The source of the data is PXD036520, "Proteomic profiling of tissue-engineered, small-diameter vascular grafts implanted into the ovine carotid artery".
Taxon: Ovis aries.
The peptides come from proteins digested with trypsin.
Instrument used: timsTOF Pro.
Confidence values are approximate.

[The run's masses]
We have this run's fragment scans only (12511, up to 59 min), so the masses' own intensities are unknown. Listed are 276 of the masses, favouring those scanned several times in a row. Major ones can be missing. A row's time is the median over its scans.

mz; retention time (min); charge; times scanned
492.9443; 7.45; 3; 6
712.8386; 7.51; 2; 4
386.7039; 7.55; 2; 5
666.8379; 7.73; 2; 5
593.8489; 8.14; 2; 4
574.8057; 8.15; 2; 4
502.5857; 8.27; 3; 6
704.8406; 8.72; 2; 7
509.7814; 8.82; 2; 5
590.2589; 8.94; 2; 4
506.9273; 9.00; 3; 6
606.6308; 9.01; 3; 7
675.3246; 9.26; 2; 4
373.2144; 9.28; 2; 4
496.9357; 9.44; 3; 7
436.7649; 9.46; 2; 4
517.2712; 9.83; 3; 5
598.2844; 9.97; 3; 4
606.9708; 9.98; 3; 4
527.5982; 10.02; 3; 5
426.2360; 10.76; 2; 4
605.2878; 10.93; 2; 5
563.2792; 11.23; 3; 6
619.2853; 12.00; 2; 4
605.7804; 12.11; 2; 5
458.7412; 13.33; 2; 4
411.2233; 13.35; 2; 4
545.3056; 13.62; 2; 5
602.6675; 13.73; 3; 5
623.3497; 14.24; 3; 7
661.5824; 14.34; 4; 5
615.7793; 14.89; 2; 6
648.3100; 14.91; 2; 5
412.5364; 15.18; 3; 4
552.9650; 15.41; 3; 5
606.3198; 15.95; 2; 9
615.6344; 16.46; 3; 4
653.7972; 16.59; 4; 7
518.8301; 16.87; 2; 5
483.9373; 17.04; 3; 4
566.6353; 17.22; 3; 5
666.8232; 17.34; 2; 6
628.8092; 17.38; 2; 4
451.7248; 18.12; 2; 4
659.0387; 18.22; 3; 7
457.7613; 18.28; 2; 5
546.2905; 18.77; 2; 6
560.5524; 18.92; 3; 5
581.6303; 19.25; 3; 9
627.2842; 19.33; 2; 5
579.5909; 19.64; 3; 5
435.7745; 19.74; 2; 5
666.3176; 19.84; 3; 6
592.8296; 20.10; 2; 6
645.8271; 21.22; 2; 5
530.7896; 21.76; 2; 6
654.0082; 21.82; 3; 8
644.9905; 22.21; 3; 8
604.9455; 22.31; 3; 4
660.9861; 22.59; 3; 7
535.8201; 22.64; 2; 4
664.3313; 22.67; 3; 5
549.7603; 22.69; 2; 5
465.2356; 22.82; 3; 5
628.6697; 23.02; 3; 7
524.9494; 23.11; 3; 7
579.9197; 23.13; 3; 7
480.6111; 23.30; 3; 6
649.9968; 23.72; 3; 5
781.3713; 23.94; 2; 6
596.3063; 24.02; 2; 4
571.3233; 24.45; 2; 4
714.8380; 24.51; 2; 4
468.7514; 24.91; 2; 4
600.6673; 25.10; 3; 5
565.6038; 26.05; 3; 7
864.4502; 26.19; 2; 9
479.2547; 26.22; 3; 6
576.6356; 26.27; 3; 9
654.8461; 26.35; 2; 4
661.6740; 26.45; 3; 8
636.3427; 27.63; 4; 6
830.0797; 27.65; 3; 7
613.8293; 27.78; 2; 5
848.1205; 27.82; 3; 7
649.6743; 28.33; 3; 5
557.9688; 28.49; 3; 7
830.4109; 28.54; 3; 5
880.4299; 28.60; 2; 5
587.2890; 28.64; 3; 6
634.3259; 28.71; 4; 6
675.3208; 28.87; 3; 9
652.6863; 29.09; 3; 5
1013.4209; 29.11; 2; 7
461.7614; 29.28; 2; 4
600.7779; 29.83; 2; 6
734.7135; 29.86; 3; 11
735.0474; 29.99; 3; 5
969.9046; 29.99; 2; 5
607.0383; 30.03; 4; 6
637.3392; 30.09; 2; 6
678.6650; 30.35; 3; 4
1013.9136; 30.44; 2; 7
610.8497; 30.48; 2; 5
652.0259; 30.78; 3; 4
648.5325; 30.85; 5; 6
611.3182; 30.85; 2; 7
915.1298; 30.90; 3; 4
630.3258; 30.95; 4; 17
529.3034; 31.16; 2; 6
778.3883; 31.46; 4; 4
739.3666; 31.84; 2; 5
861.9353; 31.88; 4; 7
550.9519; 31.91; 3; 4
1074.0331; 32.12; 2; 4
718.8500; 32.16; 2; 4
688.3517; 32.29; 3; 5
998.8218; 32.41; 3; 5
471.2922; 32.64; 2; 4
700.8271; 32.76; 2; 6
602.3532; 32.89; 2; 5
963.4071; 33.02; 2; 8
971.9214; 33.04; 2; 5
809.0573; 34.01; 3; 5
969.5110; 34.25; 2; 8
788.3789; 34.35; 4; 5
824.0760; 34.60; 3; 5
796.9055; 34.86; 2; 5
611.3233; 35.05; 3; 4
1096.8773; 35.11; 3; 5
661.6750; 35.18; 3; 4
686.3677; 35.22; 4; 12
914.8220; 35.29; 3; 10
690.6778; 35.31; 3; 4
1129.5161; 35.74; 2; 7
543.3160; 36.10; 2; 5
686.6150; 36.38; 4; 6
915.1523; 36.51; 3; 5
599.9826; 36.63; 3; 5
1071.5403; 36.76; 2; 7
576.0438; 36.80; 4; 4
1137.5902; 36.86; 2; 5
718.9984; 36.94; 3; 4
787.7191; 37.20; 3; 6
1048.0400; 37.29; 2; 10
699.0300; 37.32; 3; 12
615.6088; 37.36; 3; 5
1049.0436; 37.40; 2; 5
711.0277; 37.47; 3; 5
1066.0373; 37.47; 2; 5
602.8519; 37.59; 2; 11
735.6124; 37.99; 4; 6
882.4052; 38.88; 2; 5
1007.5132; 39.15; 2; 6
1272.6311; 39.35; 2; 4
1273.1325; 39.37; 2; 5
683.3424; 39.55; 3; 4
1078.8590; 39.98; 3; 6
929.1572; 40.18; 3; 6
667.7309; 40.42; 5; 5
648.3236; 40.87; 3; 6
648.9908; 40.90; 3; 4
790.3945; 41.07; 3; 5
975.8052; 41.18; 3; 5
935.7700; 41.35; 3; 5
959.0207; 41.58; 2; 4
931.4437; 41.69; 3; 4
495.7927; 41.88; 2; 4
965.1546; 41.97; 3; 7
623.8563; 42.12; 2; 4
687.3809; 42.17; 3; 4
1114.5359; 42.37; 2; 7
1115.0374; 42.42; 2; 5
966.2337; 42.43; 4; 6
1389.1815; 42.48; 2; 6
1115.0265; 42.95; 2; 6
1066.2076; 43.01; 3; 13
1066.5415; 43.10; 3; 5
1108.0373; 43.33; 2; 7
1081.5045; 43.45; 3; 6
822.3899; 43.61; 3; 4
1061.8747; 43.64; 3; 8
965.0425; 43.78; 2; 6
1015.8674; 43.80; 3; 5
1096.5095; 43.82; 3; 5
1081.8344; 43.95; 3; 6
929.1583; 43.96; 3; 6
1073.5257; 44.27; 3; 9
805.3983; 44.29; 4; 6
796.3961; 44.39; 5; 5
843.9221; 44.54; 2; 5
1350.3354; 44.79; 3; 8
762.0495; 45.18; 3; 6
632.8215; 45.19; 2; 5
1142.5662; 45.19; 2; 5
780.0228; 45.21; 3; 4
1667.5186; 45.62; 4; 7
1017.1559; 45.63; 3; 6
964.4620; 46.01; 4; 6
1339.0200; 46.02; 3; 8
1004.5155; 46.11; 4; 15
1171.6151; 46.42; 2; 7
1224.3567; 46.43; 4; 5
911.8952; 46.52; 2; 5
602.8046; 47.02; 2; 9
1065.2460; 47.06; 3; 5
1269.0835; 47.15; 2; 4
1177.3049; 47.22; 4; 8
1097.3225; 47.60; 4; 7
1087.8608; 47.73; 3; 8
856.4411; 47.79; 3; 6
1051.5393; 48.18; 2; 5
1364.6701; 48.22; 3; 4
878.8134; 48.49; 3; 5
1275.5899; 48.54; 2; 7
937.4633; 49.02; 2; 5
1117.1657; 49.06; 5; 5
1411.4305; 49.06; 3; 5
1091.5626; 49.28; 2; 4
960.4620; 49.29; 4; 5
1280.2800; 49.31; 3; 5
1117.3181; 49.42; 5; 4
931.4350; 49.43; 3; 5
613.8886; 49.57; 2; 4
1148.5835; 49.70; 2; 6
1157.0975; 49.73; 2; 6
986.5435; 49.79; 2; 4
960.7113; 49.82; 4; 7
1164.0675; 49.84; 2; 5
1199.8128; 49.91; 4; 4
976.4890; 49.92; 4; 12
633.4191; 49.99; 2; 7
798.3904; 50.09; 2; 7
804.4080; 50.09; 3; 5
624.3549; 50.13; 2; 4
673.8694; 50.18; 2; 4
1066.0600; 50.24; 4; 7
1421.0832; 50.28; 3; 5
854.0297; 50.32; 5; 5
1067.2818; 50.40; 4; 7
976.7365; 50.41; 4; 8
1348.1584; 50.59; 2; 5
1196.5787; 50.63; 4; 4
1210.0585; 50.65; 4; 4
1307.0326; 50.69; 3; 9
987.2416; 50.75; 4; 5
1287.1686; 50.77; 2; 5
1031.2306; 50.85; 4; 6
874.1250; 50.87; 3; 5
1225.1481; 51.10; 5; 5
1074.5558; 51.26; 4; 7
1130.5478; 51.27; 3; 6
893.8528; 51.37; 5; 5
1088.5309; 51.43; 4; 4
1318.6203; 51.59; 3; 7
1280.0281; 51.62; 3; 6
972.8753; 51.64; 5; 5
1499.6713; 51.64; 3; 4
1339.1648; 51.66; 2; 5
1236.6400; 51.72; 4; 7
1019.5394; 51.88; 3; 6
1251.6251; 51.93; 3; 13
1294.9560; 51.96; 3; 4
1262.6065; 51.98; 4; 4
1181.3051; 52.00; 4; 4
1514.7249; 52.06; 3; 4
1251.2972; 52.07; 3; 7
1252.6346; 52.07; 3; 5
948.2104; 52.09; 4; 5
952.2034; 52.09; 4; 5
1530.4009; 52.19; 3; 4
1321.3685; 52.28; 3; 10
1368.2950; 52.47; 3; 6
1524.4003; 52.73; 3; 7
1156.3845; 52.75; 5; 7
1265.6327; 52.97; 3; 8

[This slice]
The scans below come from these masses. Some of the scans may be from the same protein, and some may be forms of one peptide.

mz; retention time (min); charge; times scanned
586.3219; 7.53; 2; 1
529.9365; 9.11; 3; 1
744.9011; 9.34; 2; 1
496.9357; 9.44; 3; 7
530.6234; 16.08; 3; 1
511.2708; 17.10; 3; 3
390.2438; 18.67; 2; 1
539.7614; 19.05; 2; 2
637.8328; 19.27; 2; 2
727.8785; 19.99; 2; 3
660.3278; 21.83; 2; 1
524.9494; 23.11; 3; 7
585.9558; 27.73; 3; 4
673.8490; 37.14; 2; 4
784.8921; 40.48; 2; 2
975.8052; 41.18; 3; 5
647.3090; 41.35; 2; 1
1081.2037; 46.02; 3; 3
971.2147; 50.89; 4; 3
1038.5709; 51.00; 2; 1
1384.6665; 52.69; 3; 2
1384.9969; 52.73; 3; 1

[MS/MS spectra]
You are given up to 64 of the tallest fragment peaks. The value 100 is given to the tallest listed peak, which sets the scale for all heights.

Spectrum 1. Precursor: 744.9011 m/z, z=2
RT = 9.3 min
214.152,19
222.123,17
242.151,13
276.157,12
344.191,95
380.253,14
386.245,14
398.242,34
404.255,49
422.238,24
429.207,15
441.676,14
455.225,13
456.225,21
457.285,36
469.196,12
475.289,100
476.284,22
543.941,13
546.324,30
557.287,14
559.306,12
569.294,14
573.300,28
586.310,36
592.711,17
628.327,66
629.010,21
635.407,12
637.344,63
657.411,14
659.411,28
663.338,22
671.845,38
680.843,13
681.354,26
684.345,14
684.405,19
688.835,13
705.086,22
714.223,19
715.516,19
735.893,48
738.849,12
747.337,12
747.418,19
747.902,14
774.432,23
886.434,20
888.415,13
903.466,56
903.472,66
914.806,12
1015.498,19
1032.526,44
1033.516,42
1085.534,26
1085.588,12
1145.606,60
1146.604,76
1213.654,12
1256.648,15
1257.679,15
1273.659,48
Assignments:
276.16 y2 +EK
404.26 y3 +K
475.29 y4 +A
546.32 y5 +A
659.41 y6 +I
774.43 y7 +D
903.47 y8 +E
1032.53 y9 +E
1145.61 y10 +L
573.30 y10++
1273.66 y11 +Q
637.34 y11++
344.19 b3 +SKQ
457.29 b4 +L
586.31 b5 +E
1085.53 b10
1213.65 b11 +K
671.85 b12++ +E
386.25 y3-H2O
886.43 y8-NH3
1015.50 y9-NH3
1256.65 y11-NH3
628.33 y11-H2O++
569.29 b5-NH3
663.34 b12-NH3++
735.89 p-H2O++
242.15 QL internal
1146.60 y10 iso1
Top hit: SKQLEEDIAAKEK (prob. 99%)

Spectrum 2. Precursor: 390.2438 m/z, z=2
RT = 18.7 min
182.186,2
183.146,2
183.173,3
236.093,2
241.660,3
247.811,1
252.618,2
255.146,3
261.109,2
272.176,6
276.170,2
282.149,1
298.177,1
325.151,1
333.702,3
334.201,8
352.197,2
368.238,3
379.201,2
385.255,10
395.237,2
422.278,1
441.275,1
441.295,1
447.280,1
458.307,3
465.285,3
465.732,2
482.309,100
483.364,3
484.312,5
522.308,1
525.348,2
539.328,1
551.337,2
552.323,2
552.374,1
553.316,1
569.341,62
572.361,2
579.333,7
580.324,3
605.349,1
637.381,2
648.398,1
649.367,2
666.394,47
Assignments:
272.18 y2 +PR
385.26 y3 +L
482.31 y4 +P
241.66 y4++
569.34 y5 +S
666.39 y6 +P
333.70 y6++
298.18 b3 +IPS
255.15 y2-NH3
465.29 y4-NH3
551.34 y5-H2O
552.32 y5-NH3
276.17 y5-H2O++
649.37 y6-NH3
183.15 a2
Top hit: IPSPLPR (prob. 99%)

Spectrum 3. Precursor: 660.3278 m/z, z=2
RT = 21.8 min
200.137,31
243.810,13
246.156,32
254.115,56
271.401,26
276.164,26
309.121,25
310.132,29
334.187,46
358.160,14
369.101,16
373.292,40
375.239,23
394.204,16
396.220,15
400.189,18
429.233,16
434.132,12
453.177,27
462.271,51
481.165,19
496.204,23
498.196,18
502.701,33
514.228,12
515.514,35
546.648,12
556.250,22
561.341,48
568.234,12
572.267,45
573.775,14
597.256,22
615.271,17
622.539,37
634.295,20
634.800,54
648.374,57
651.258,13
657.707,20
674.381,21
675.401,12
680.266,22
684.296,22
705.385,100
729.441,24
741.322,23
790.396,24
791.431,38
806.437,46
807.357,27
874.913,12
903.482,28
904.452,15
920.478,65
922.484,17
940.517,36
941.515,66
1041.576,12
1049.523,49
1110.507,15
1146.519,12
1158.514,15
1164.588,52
Assignments:
276.16 y2 +TR
375.24 y3 +V
462.27 y4 +S
561.34 y5 +V
648.37 y6 +S
705.39 y7 +G
806.44 y8 +T
920.48 y9 +N
1049.52 y10 +E
400.19 b3 +[+43.0058]-INE
514.23 b4 +N
615.27 b5 +T
1146.52 y11-NH3
573.78 y11-NH3++
254.12 b2-NH3
597.26 b5-H2O
741.32 b7-H2O
Top hit: [+43.0058]-INENTGSVSVTR (prob. 75%)

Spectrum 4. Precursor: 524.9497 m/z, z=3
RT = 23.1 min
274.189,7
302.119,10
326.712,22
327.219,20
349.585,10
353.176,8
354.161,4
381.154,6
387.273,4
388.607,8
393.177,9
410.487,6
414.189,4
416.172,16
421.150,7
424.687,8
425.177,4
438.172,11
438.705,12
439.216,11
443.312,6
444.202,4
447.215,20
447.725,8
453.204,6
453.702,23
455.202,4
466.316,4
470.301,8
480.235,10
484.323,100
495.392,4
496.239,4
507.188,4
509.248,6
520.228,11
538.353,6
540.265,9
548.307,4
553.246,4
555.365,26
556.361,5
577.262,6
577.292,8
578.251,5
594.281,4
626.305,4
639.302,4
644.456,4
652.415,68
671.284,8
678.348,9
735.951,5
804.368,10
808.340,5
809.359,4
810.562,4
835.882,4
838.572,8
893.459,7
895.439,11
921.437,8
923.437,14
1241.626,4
Assignments:
274.19 y2 +VR
387.27 y3 +I
484.32 y4 +P
555.37 y5 +A
652.42 y6 +P
326.71 y6++
808.34 b7
921.44 b8 +L
466.32 y4-H2O
421.15 HN[-17.0265]EG internal
Top hit: C[+57.0215]KVHN[-17.0265]EGLPAPIVR (prob. 30%)

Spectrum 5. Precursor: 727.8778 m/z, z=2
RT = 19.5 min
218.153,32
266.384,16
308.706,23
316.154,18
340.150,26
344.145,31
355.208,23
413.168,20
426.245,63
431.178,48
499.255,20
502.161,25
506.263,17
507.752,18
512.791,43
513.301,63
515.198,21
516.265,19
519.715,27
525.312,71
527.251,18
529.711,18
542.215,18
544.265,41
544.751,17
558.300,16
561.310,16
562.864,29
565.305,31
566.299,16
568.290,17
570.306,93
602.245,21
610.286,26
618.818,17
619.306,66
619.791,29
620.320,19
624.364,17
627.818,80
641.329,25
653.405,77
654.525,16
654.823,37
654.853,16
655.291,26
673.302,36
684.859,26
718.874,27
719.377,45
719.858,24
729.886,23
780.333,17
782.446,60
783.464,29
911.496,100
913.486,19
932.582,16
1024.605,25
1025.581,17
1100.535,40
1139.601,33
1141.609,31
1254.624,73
Assignments:
218.15 y2 +AK
355.21 y3 +H
426.25 y4 +A
525.31 y5 +V
653.41 y6 +K
782.45 y7 +E
911.50 y8 +E
512.79 y9++ +L
1139.60 y10 +D
570.31 y10++
1254.62 y11 +D
627.82 y11++
316.15 b3 +SID
431.18 b4 +D
544.27 b5 +L
673.30 b6 +E
1100.54 b10
619.31 b11++ +H
654.82 b12++ +A
561.31 y10-H2O++
618.82 y11-H2O++
413.17 b4-H2O
655.29 b6-H2O
516.27 a5
718.87 p-H2O++
344.15 IDD internal
719.38 p-H2O++ iso1
Top hit: SIDDLEEKVAHAK (prob. 99%)

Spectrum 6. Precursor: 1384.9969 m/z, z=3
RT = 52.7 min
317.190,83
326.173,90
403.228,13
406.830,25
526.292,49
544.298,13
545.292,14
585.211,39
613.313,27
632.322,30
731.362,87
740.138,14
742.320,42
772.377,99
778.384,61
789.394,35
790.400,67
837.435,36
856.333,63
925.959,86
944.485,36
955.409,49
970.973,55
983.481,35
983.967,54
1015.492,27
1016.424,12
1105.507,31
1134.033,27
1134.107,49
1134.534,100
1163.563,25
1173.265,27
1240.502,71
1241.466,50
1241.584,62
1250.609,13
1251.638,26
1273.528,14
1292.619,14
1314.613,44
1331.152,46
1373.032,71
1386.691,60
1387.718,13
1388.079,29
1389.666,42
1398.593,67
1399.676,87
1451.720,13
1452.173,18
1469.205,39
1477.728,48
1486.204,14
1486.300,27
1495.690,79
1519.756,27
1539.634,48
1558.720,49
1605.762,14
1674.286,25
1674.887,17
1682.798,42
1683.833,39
Assignments:
403.23 y3 +EVR
731.36 y6 +DNV
1163.56 y9 +WFV
1250.61 y10 +S
925.96 y15++
983.48 y16++ +D
1469.21 y25++
544.30 b5
789.39 b8 +SGT
1015.49 b10 +PE
1331.15 y23-NH3++
526.29 b5-H2O
613.31 b6-H2O
790.40 b8 iso1
Top hit: DTLTISGTPEVTC[+57.0215]VVVDVGQDDPEVQFSWFVDNVEVR via the M+1 peak (prob. 70%); DTLTISGTPEVTC[+57.0215]VVVDVGQ[+0.9840]DDPEVQFSWFVDNVEVR (prob. 15%)
A deamidated peptide is hard to tell from a heavier isotope of the unmodified one.

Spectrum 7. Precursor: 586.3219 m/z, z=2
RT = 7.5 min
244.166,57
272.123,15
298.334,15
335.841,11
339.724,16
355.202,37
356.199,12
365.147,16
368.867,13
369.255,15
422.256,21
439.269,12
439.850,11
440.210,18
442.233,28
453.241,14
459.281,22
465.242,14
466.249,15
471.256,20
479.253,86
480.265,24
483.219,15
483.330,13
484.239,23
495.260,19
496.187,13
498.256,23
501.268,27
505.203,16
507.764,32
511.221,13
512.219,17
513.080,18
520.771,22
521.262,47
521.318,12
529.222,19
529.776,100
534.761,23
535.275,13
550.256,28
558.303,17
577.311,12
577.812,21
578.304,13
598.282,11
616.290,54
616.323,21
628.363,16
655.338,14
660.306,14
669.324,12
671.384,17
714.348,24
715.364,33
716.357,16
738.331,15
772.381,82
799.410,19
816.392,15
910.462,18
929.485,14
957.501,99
Assignments:
244.17 y2 +PK
501.27 y4 +QE
616.29 y5 +D
715.36 y6 +V
772.38 y7 +G
957.50 y9 +GK
479.25 y9++
529.78 y10++ +T
355.20 y3-H2O
484.24 y4-NH3
598.28 y5-H2O
442.23 y8-NH3++
520.77 y10-H2O++
521.26 y10-NH3++
439.27 b5-H2O
910.46 b9-H2O
577.31 p-H2O++
577.81 p-NH3++
272.12 GVD internal
Top hit: LTGKGVDQEPK (prob. 99%)

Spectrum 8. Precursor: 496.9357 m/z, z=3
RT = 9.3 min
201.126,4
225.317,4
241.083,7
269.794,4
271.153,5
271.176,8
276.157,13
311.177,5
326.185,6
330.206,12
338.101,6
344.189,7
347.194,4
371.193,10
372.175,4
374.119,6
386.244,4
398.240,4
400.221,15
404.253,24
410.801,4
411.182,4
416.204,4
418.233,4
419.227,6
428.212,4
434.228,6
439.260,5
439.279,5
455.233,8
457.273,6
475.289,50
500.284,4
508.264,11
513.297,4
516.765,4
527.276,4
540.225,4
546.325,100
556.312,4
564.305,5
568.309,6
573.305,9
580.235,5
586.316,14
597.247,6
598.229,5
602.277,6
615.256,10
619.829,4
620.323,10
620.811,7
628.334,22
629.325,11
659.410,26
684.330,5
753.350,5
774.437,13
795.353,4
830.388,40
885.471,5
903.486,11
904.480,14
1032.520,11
Same neutral mass as scan 1, at another charge and at about the same time. Shared peaks include scan 1's y3, y4, y5, y6, y7, y8, y9 and y10++.
Assignments:
276.16 y2 +EK
404.25 y3 +K
475.29 y4 +A
546.33 y5 +A
659.41 y6 +I
330.21 y6++
774.44 y7 +D
903.49 y8 +E
1032.52 y9 +E
516.77 y9++
573.31 y10++ +L
344.19 b3 +SKQ
457.27 b4 +L
586.32 b5 +E
830.39 b7 +ED
386.24 y3-H2O
885.47 y8-H2O
564.31 y10-H2O++
628.33 y11-H2O++
326.19 b3-H2O
439.26 b4-H2O
568.31 b5-H2O
271.18 AAK internal
371.19 QLE internal
372.18 LEE internal
374.12 EED internal
400.22 AAKE internal
Top hit: SKQLEEDIAAKEK (prob. 99%)

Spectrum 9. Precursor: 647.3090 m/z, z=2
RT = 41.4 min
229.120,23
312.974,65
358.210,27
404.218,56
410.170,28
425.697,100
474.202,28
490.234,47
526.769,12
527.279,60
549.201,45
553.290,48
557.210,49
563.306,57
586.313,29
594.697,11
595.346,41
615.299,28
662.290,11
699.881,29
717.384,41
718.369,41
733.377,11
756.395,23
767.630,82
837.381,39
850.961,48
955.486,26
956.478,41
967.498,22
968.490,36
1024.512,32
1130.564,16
Assignments:
358.21 y3 +NPK
586.31 y5 +DL
733.38 y6 +F
967.50 y8 +SF
1130.56 y9 +Y
Top hit: YYSFFDLNPK (prob. 90%)

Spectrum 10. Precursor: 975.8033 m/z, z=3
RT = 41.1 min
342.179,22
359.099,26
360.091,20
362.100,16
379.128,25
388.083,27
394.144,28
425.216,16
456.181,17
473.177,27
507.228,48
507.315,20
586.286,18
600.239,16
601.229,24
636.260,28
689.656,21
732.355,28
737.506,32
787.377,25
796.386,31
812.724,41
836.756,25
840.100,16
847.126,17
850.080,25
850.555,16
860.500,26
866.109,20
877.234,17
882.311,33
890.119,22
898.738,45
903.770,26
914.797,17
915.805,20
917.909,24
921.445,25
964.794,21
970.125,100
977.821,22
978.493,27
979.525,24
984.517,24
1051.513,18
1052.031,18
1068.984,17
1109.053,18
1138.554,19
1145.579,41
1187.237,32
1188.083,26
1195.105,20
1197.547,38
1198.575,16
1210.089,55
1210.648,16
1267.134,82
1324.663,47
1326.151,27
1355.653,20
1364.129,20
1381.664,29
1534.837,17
Assignments:
394.14 y3 +NNM[+15.9949]
507.23 y4 +L
636.26 y5 +E
507.32 b5
1145.58 b20++
1210.09 b21++ +E
970.13 p-NH3+++
Top hit: VAHAKEENLSMHQMLDQTLLELNNM[+15.9949] (prob. 60%)

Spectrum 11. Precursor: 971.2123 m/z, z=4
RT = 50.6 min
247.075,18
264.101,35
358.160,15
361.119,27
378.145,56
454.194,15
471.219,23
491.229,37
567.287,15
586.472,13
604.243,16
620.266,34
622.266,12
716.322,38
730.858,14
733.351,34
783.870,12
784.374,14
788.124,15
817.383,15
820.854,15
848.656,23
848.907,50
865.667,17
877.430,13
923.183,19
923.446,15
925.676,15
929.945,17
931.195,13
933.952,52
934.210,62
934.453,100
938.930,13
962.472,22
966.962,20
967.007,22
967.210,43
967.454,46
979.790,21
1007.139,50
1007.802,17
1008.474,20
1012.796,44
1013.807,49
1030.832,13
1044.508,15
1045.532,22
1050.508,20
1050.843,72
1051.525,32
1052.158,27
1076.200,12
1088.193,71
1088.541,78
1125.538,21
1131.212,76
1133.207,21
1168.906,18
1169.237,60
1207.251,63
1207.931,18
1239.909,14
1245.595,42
Assignments:
264.10 y2 +NM
378.15 y3 +N
491.23 y4 +L
620.27 y5 +E
733.35 y6 +L
716.32 b6
1012.80 b26+++
1050.51 b27+++ +L
1088.19 b28+++ +L
1131.21 b29+++ +E
1168.91 b30+++ +L
247.08 y2-NH3
361.12 y3-NH3
1125.54 b10-H2O
966.96 p-NH3++++
358.16 DLE internal
471.22 ELNN internal
967.21 p-NH3++++ iso1
967.45 p-NH3++++ iso2
1050.84 b27+++ iso1
1169.24 b30+++ iso1
Top hit: [+43.0058]-SIDDLEEKVAHAKEENLSMHQMLDQTLLELNNM (prob. 15%); SIDDLEEK[+43.0058]VAHAKEENLSMHQMLDQTLLELNNM (prob. 10%)
Localization is not certain.

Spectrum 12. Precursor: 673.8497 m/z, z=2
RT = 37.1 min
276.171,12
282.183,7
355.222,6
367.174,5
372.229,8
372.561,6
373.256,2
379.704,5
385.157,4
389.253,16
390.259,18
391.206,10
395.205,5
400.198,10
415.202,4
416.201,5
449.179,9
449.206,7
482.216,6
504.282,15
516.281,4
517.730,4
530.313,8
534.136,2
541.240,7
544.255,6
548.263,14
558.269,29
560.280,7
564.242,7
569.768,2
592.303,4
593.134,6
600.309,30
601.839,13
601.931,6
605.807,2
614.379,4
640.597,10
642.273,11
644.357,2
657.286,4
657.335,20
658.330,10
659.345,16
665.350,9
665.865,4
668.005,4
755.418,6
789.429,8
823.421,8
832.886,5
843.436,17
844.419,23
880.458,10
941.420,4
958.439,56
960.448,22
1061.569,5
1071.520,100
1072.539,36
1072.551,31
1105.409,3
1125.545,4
Assignments:
395.21 y3 +GYR
558.27 y4 +Y
657.34 y5 +V
958.44 y7 +DW
1071.52 y8 +L
600.31 y9++ +K
276.17 b2 +FK
389.25 b3 +L
504.28 b4 +D
789.43 b6 +WV
541.24 y4-NH3
941.42 y7-NH3
372.23 b3-NH3
564.24 DWVY internal
Top hit: FKLDWVYGYR (prob. 99%)

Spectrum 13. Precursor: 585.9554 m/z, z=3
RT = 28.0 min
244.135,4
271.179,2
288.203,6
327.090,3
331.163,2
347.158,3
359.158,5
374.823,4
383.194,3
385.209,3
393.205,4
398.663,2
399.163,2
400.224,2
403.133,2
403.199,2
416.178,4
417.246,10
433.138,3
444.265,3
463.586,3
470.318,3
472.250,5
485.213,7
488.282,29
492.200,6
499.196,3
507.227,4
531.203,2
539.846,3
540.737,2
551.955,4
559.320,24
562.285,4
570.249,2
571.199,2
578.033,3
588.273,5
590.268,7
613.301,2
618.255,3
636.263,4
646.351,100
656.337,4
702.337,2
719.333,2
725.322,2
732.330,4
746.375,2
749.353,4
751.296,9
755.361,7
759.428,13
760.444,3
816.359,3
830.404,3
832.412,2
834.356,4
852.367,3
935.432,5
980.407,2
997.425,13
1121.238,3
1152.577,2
Assignments: no assignments
Top hit: unidentified

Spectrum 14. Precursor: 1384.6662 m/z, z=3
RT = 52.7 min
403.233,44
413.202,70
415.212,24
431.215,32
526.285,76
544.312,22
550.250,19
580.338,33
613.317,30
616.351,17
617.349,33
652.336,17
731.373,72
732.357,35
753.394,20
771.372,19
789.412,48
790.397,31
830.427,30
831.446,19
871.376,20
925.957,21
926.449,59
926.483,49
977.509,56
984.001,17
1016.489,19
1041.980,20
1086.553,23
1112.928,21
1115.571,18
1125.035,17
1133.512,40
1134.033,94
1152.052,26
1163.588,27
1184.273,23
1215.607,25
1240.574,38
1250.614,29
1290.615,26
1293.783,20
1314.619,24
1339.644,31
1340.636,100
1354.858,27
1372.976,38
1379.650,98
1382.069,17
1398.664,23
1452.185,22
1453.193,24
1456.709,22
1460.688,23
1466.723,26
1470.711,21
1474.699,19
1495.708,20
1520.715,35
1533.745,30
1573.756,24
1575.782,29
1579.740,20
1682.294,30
Assignments:
403.23 y3 +EVR
616.35 y5 +NV
731.37 y6 +D
830.43 y7 +V
977.51 y8 +F
1163.59 y9 +W
1250.61 y10 +S
925.96 y15++
1133.51 y19++
1240.57 y21++ +DV
1339.64 y23++ +VV
1682.29 y29++
431.22 b4
789.41 b8
1215.61 b12
1474.70 b14 +C[+57.0215]V
1573.76 b15 +V
1379.65 y11-H2O
1460.69 y25-NH3++
413.20 b4-H2O
526.29 b5-H2O
613.32 b6-H2O
1456.71 b14-H2O
Top hit: DTLTISGTPEVTC[+57.0215]VVVDVGQDDPEVQFSWFVDNVEVR (prob. 90%)

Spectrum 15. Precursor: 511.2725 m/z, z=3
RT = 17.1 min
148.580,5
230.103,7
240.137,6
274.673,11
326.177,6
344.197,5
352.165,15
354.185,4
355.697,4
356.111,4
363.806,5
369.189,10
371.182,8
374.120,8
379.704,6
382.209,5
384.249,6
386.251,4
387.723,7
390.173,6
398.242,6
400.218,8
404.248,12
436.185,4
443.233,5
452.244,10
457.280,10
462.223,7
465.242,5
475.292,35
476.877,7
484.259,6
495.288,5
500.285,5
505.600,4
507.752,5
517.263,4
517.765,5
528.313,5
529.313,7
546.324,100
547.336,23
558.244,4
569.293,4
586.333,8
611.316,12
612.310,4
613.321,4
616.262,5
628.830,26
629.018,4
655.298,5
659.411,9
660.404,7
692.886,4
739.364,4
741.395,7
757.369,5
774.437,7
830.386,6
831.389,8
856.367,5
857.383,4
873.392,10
Relative to scan 1, this peptide measures about 43.01 Da heavier. The peaks in common include scan 1's y3, y4, y5, y6 and y7. Shifted by that mass: scan 1's b4 to 500.29.
Assignments:
404.25 y3 +KEK
475.29 y4 +A
546.32 y5 +A
659.41 y6 +I
774.44 y7 +D
387.72 y7++
452.24 y8++ +E
500.29 b4
873.39 b7 +EED
628.83 b11++
457.28 y4-H2O
528.31 y5-H2O
369.19 b3-H2O
611.32 b5-H2O
856.37 b7-NH3
505.60 p-NH3+++
356.11 EED-H2O internal
374.12 EED internal
400.22 AAKE internal
Top hit: [+43.0058]-SKQLEEDIAAKEK (prob. 75%)

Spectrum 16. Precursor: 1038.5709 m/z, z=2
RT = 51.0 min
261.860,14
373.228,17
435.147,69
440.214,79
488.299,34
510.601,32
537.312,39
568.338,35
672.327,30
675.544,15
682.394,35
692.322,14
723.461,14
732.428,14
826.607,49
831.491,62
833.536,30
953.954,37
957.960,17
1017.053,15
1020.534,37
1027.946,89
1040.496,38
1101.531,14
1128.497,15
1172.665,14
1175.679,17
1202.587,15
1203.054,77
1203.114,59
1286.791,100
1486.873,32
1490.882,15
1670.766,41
Assignments:
488.30 y4
732.43 y6 +PF
831.49 y7 +V
1172.67 y10 +NLN
692.32 b6
Top hit: AYQIDTVINLNVPFEVIK (prob. 90%)

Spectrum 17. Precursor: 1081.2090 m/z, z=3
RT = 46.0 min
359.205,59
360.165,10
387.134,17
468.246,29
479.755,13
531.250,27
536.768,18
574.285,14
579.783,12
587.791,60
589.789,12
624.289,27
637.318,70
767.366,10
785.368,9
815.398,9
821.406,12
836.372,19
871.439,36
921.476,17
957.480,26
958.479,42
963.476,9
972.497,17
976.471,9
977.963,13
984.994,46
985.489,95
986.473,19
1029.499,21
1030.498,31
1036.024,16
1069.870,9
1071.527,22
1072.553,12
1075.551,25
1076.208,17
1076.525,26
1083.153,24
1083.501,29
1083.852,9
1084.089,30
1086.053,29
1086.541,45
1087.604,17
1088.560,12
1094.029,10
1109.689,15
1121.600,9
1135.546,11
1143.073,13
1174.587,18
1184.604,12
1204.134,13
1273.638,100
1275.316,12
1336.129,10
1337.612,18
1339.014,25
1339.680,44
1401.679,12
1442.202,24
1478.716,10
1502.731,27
Assignments:
359.21 y3 +SPR
957.48 y8
1071.53 y9 +N
1184.60 y10 +I
984.99 y17++
624.29 b5
836.37 b7 +PD
531.25 b9++ +PQ
1174.59 b10 +L
587.79 b10++
1273.64 b11 +V
637.32 b11++
921.48 b16++
1029.50 b18++ +TD
1086.05 b19++ +I
1143.07 b20++ +N
1336.13 b23++ +PEC[+57.0215]
1442.20 b25++ +LV
976.47 y17-NH3++
963.48 b17-NH3++
387.13 PEC[+57.0215] internal
468.25 PEQI internal
985.49 y17++ iso1
Top hit: MQHLNPDPQLVPEQITTDINPEC[+57.0215]LVSPR (prob. 90%)

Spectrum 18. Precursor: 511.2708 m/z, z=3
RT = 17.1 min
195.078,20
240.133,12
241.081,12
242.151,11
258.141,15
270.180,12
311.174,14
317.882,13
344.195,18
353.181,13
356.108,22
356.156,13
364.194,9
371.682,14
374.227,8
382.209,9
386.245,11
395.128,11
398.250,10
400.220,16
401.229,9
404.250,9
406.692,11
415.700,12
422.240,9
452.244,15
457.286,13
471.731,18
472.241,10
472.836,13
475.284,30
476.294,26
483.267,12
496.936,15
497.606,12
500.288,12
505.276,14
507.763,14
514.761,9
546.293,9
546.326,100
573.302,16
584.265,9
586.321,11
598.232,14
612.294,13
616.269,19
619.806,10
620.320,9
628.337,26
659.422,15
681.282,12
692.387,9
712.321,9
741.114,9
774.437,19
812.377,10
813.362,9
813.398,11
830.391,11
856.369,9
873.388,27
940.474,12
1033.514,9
Assignments:
404.25 y3 +KEK
475.28 y4 +A
546.33 y5 +A
774.44 y7 +DI
452.24 y8++ +E
573.30 y10++ +LE
500.29 b4
873.39 b7 +EED
258.14 y2-H2O
386.25 y3-H2O
507.76 y9-H2O++
628.34 y11-H2O++
692.39 y12-H2O++
612.29 b5-NH3
856.37 b7-NH3
620.32 b11-NH3++
505.28 p-H2O+++
400.22 AAKE internal
Top hit: [+43.0058]-SKQLEEDIAAKEK (prob. 45%); SK[+43.0058]QLEEDIAAKEK (prob. 5%)
Localization is not certain.

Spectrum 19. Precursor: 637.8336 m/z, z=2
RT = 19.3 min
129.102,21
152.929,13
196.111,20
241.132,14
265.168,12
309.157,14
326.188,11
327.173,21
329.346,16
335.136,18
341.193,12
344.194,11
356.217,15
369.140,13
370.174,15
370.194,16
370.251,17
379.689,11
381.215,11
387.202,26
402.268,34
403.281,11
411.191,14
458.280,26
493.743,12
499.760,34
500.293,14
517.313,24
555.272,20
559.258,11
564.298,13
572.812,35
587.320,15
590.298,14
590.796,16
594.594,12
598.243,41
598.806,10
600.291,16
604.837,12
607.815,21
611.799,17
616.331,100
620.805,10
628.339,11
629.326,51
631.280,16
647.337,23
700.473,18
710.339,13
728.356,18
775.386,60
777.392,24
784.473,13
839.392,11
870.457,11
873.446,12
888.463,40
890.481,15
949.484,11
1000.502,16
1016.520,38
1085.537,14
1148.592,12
Assignments:
402.27 y4
775.39 y7 +EED
888.46 y8 +L
1016.52 y9 +Q
572.81 y10++ +K
387.20 b3 +[+43.0058]-SKQ
629.33 b5 +LE
379.69 b6++ +E
493.74 b8++ +DI
129.10 y1-H2O
628.34 y6-H2O
870.46 y8-H2O
499.76 y9-H2O++
564.30 y10-NH3++
241.13 b2-H2O
370.17 b3-NH3
Top hit: [+43.0058]-SKQLEEDIAAK (prob. 85%); SK[+43.0058]QLEEDIAAK (prob. 5%)
Localization is not certain.

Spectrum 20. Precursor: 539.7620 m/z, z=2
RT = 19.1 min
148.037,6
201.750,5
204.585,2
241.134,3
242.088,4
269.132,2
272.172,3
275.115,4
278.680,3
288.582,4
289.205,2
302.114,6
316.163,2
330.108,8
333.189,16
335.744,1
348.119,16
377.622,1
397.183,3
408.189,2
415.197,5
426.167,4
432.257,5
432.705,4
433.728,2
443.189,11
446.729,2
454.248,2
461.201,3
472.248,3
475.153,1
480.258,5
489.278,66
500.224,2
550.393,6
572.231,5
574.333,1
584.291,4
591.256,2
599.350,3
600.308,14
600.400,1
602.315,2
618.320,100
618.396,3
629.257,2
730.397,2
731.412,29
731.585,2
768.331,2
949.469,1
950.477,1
Assignments:
432.26 y3 +KER
489.28 y4 +G
618.32 y5 +E
731.41 y6 +L
348.12 b3 +M[+15.9949]AE
461.20 b4 +L
472.25 y4-NH3
600.31 y5-H2O
330.11 b3-H2O
443.19 b4-H2O
572.23 b5-H2O
629.26 b6-H2O
Top hit: M[+15.9949]AELEGKER (prob. 60%); M[+15.9949]AEELGKER (prob. 15%)
The peaks leave doubt about the order of one residue pair.

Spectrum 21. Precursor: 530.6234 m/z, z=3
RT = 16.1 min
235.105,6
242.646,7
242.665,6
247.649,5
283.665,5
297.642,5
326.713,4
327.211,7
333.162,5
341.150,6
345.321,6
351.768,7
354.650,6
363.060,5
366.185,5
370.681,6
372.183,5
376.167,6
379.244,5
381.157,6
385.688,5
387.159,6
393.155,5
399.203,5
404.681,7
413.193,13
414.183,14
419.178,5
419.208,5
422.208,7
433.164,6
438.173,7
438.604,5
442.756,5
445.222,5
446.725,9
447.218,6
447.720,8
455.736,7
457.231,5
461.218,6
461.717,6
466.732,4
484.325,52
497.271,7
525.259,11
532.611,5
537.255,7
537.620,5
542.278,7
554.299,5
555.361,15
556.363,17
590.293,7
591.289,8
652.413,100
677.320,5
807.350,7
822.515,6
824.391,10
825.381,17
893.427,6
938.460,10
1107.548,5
Assignments:
484.33 y4
242.67 y4++
555.36 y5 +A
652.41 y6 +P
326.71 y6++
822.52 y8 +GL
525.26 b4
825.38 b7 +NEG
413.19 b7++
938.46 b8 +L
376.17 b6-NH3++
807.35 b7-H2O
404.68 b7-NH3++
461.22 b8-NH3++
438.17 HNEG internal
461.72 b8-NH3++ iso1
Top hit: C[+57.0215]KVHNEGLPAPIVR (prob. 90%)

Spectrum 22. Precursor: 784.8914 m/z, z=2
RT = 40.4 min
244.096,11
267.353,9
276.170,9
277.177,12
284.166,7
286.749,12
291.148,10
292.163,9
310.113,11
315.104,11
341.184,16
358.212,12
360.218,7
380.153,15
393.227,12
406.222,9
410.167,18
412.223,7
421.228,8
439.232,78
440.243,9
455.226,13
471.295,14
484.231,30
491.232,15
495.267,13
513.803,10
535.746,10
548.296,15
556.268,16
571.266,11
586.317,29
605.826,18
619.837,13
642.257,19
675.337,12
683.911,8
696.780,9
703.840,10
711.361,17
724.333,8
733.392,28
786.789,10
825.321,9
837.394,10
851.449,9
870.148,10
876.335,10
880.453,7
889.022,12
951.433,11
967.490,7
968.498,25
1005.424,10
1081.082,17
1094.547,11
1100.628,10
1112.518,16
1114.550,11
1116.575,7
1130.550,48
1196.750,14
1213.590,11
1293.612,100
Compared with scan 9, the neutral mass is about 275.16 Da heavier. Recurring here: that scan's y3, y5, y6, y8 and y9.
Assignments:
358.21 y3 +NPK
471.30 y4 +L
586.32 y5 +D
733.39 y6 +F
880.45 y7 +F
967.49 y8 +S
1130.55 y9 +Y
1293.61 y10 +Y
711.36 y11++ +K
276.17 b2 +FK
439.23 b3 +Y
341.18 y3-NH3
421.23 b3-H2O
410.17 FFD internal
455.23 KYY internal
Top hit: FKYYSFFDLNPK (prob. 99%)

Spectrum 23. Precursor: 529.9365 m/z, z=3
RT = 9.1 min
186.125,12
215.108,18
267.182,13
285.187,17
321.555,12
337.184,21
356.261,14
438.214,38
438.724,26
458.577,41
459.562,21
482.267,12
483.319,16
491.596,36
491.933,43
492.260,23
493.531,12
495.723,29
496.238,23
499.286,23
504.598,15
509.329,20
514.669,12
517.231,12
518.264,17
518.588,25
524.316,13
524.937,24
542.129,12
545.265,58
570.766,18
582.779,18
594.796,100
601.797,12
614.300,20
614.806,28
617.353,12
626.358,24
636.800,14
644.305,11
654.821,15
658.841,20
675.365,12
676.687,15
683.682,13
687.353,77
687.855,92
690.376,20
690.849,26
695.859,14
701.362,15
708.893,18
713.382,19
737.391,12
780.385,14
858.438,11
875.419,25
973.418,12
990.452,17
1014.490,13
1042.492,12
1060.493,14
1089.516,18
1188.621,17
Assignments:
337.18 y6++
875.42 y8 +SD
438.21 y8++
990.45 y9 +D
495.72 y9++
1089.52 y10 +V
545.27 y10++
594.80 y11++ +V
658.84 y12++ +K
687.35 y13++ +G
491.60 y14+++ +V
499.29 b5
713.38 b7 +VD
973.42 y9-NH3
491.93 y14+++ iso1
687.86 y13++ iso1
Top hit: DVGKVVDSDRPEGSK (prob. 99%)

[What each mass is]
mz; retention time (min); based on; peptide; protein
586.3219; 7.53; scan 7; LTGKGVDQEPK; Cadherin-13 (A0A6P3EKX4)
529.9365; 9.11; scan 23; DVGKVVDSDRPEGSK; Cadherin-13 (A0A6P3EKX4)
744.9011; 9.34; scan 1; SKQLEEDIAAKEK; TPM1
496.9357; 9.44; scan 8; SKQLEEDIAAKEK; TPM1
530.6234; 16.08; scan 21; C[+57.0215]KVHNEGLPAPIVR; Uncharacterized protein (A0AC11DIZ4)
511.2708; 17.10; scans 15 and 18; [+43.0058]-SKQLEEDIAAKEK (uncertain); TPM1, if the peptide is right
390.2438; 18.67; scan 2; IPSPLPR; Fibromodulin (A0A836A4M6)
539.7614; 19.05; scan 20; M[+15.9949]AELEGKER (uncertain); -
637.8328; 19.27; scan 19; [+43.0058]-SKQLEEDIAAK (site uncertain); TPM1
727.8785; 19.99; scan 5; SIDDLEEKVAHAK; TPM1
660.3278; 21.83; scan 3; [+43.0058]-INENTGSVSVTR (uncertain); Cadherin-13 (A0A6P3EKX4), if the peptide is right
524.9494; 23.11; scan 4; C[+57.0215]KVHN[-17.0265]EGLPAPIVR (only a guess); Uncharacterized protein (A0AC11DIZ4), if the peptide is right
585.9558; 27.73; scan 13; unknown; -
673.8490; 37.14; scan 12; FKLDWVYGYR; EML2
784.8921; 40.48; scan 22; FKYYSFFDLNPK; FERMT2
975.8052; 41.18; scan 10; VAHAKEENLSMHQMLDQTLLELNNM[+15.9949] (uncertain); TPM1, if the peptide is right
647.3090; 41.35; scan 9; YYSFFDLNPK; FERMT2
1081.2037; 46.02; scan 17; MQHLNPDPQLVPEQITTDINPEC[+57.0215]LVSPR; FERMT2
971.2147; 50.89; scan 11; [+43.0058]-SIDDLEEKVAHAKEENLSMHQMLDQTLLELNNM (only a guess); TPM1, if the peptide is right
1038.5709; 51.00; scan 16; AYQIDTVINLNVPFEVIK; AK3
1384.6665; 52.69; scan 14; DTLTISGTPEVTC[+57.0215]VVVDVGQDDPEVQFSWFVDNVEVR; Uncharacterized protein (A0AC11DIZ4)
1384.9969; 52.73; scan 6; DTLTISGTPEVTC[+57.0215]VVVDVGQDDPEVQFSWFVDNVEVR via the M+1 peak (uncertain); Uncharacterized protein (A0AC11DIZ4)

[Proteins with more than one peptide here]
- Scans 1, 5, 8 and 19: 3 peptides of Tropomyosin 1 (TPM1, A0AC11BAQ7). These scans cover residues 36-48 and 294-306 of its 326 residues. Scans 10, 11, 15 and 18 may belong here too.
- Scans 6, 14 and 21: 2 peptides of Uncharacterized protein (A0AC11DIZ4). These scans cover residues 99-135 and 171-184 of its 624 residues. Scan 4 may belong here too.
- Scans 7 and 23: 2 peptides of Cadherin-13 (JEQ12_004840, A0A6P3EKX4). These scans cover residues 158-172 and 175-185 of its 713 residues. Scan 3 may belong here too.
- Scans 9, 17 and 22: 3 peptides of FERM domain containing kindlin 2 (FERMT2, A0AC11BMY5). These scans cover residues 274-285 and 498-525 of its 695 residues.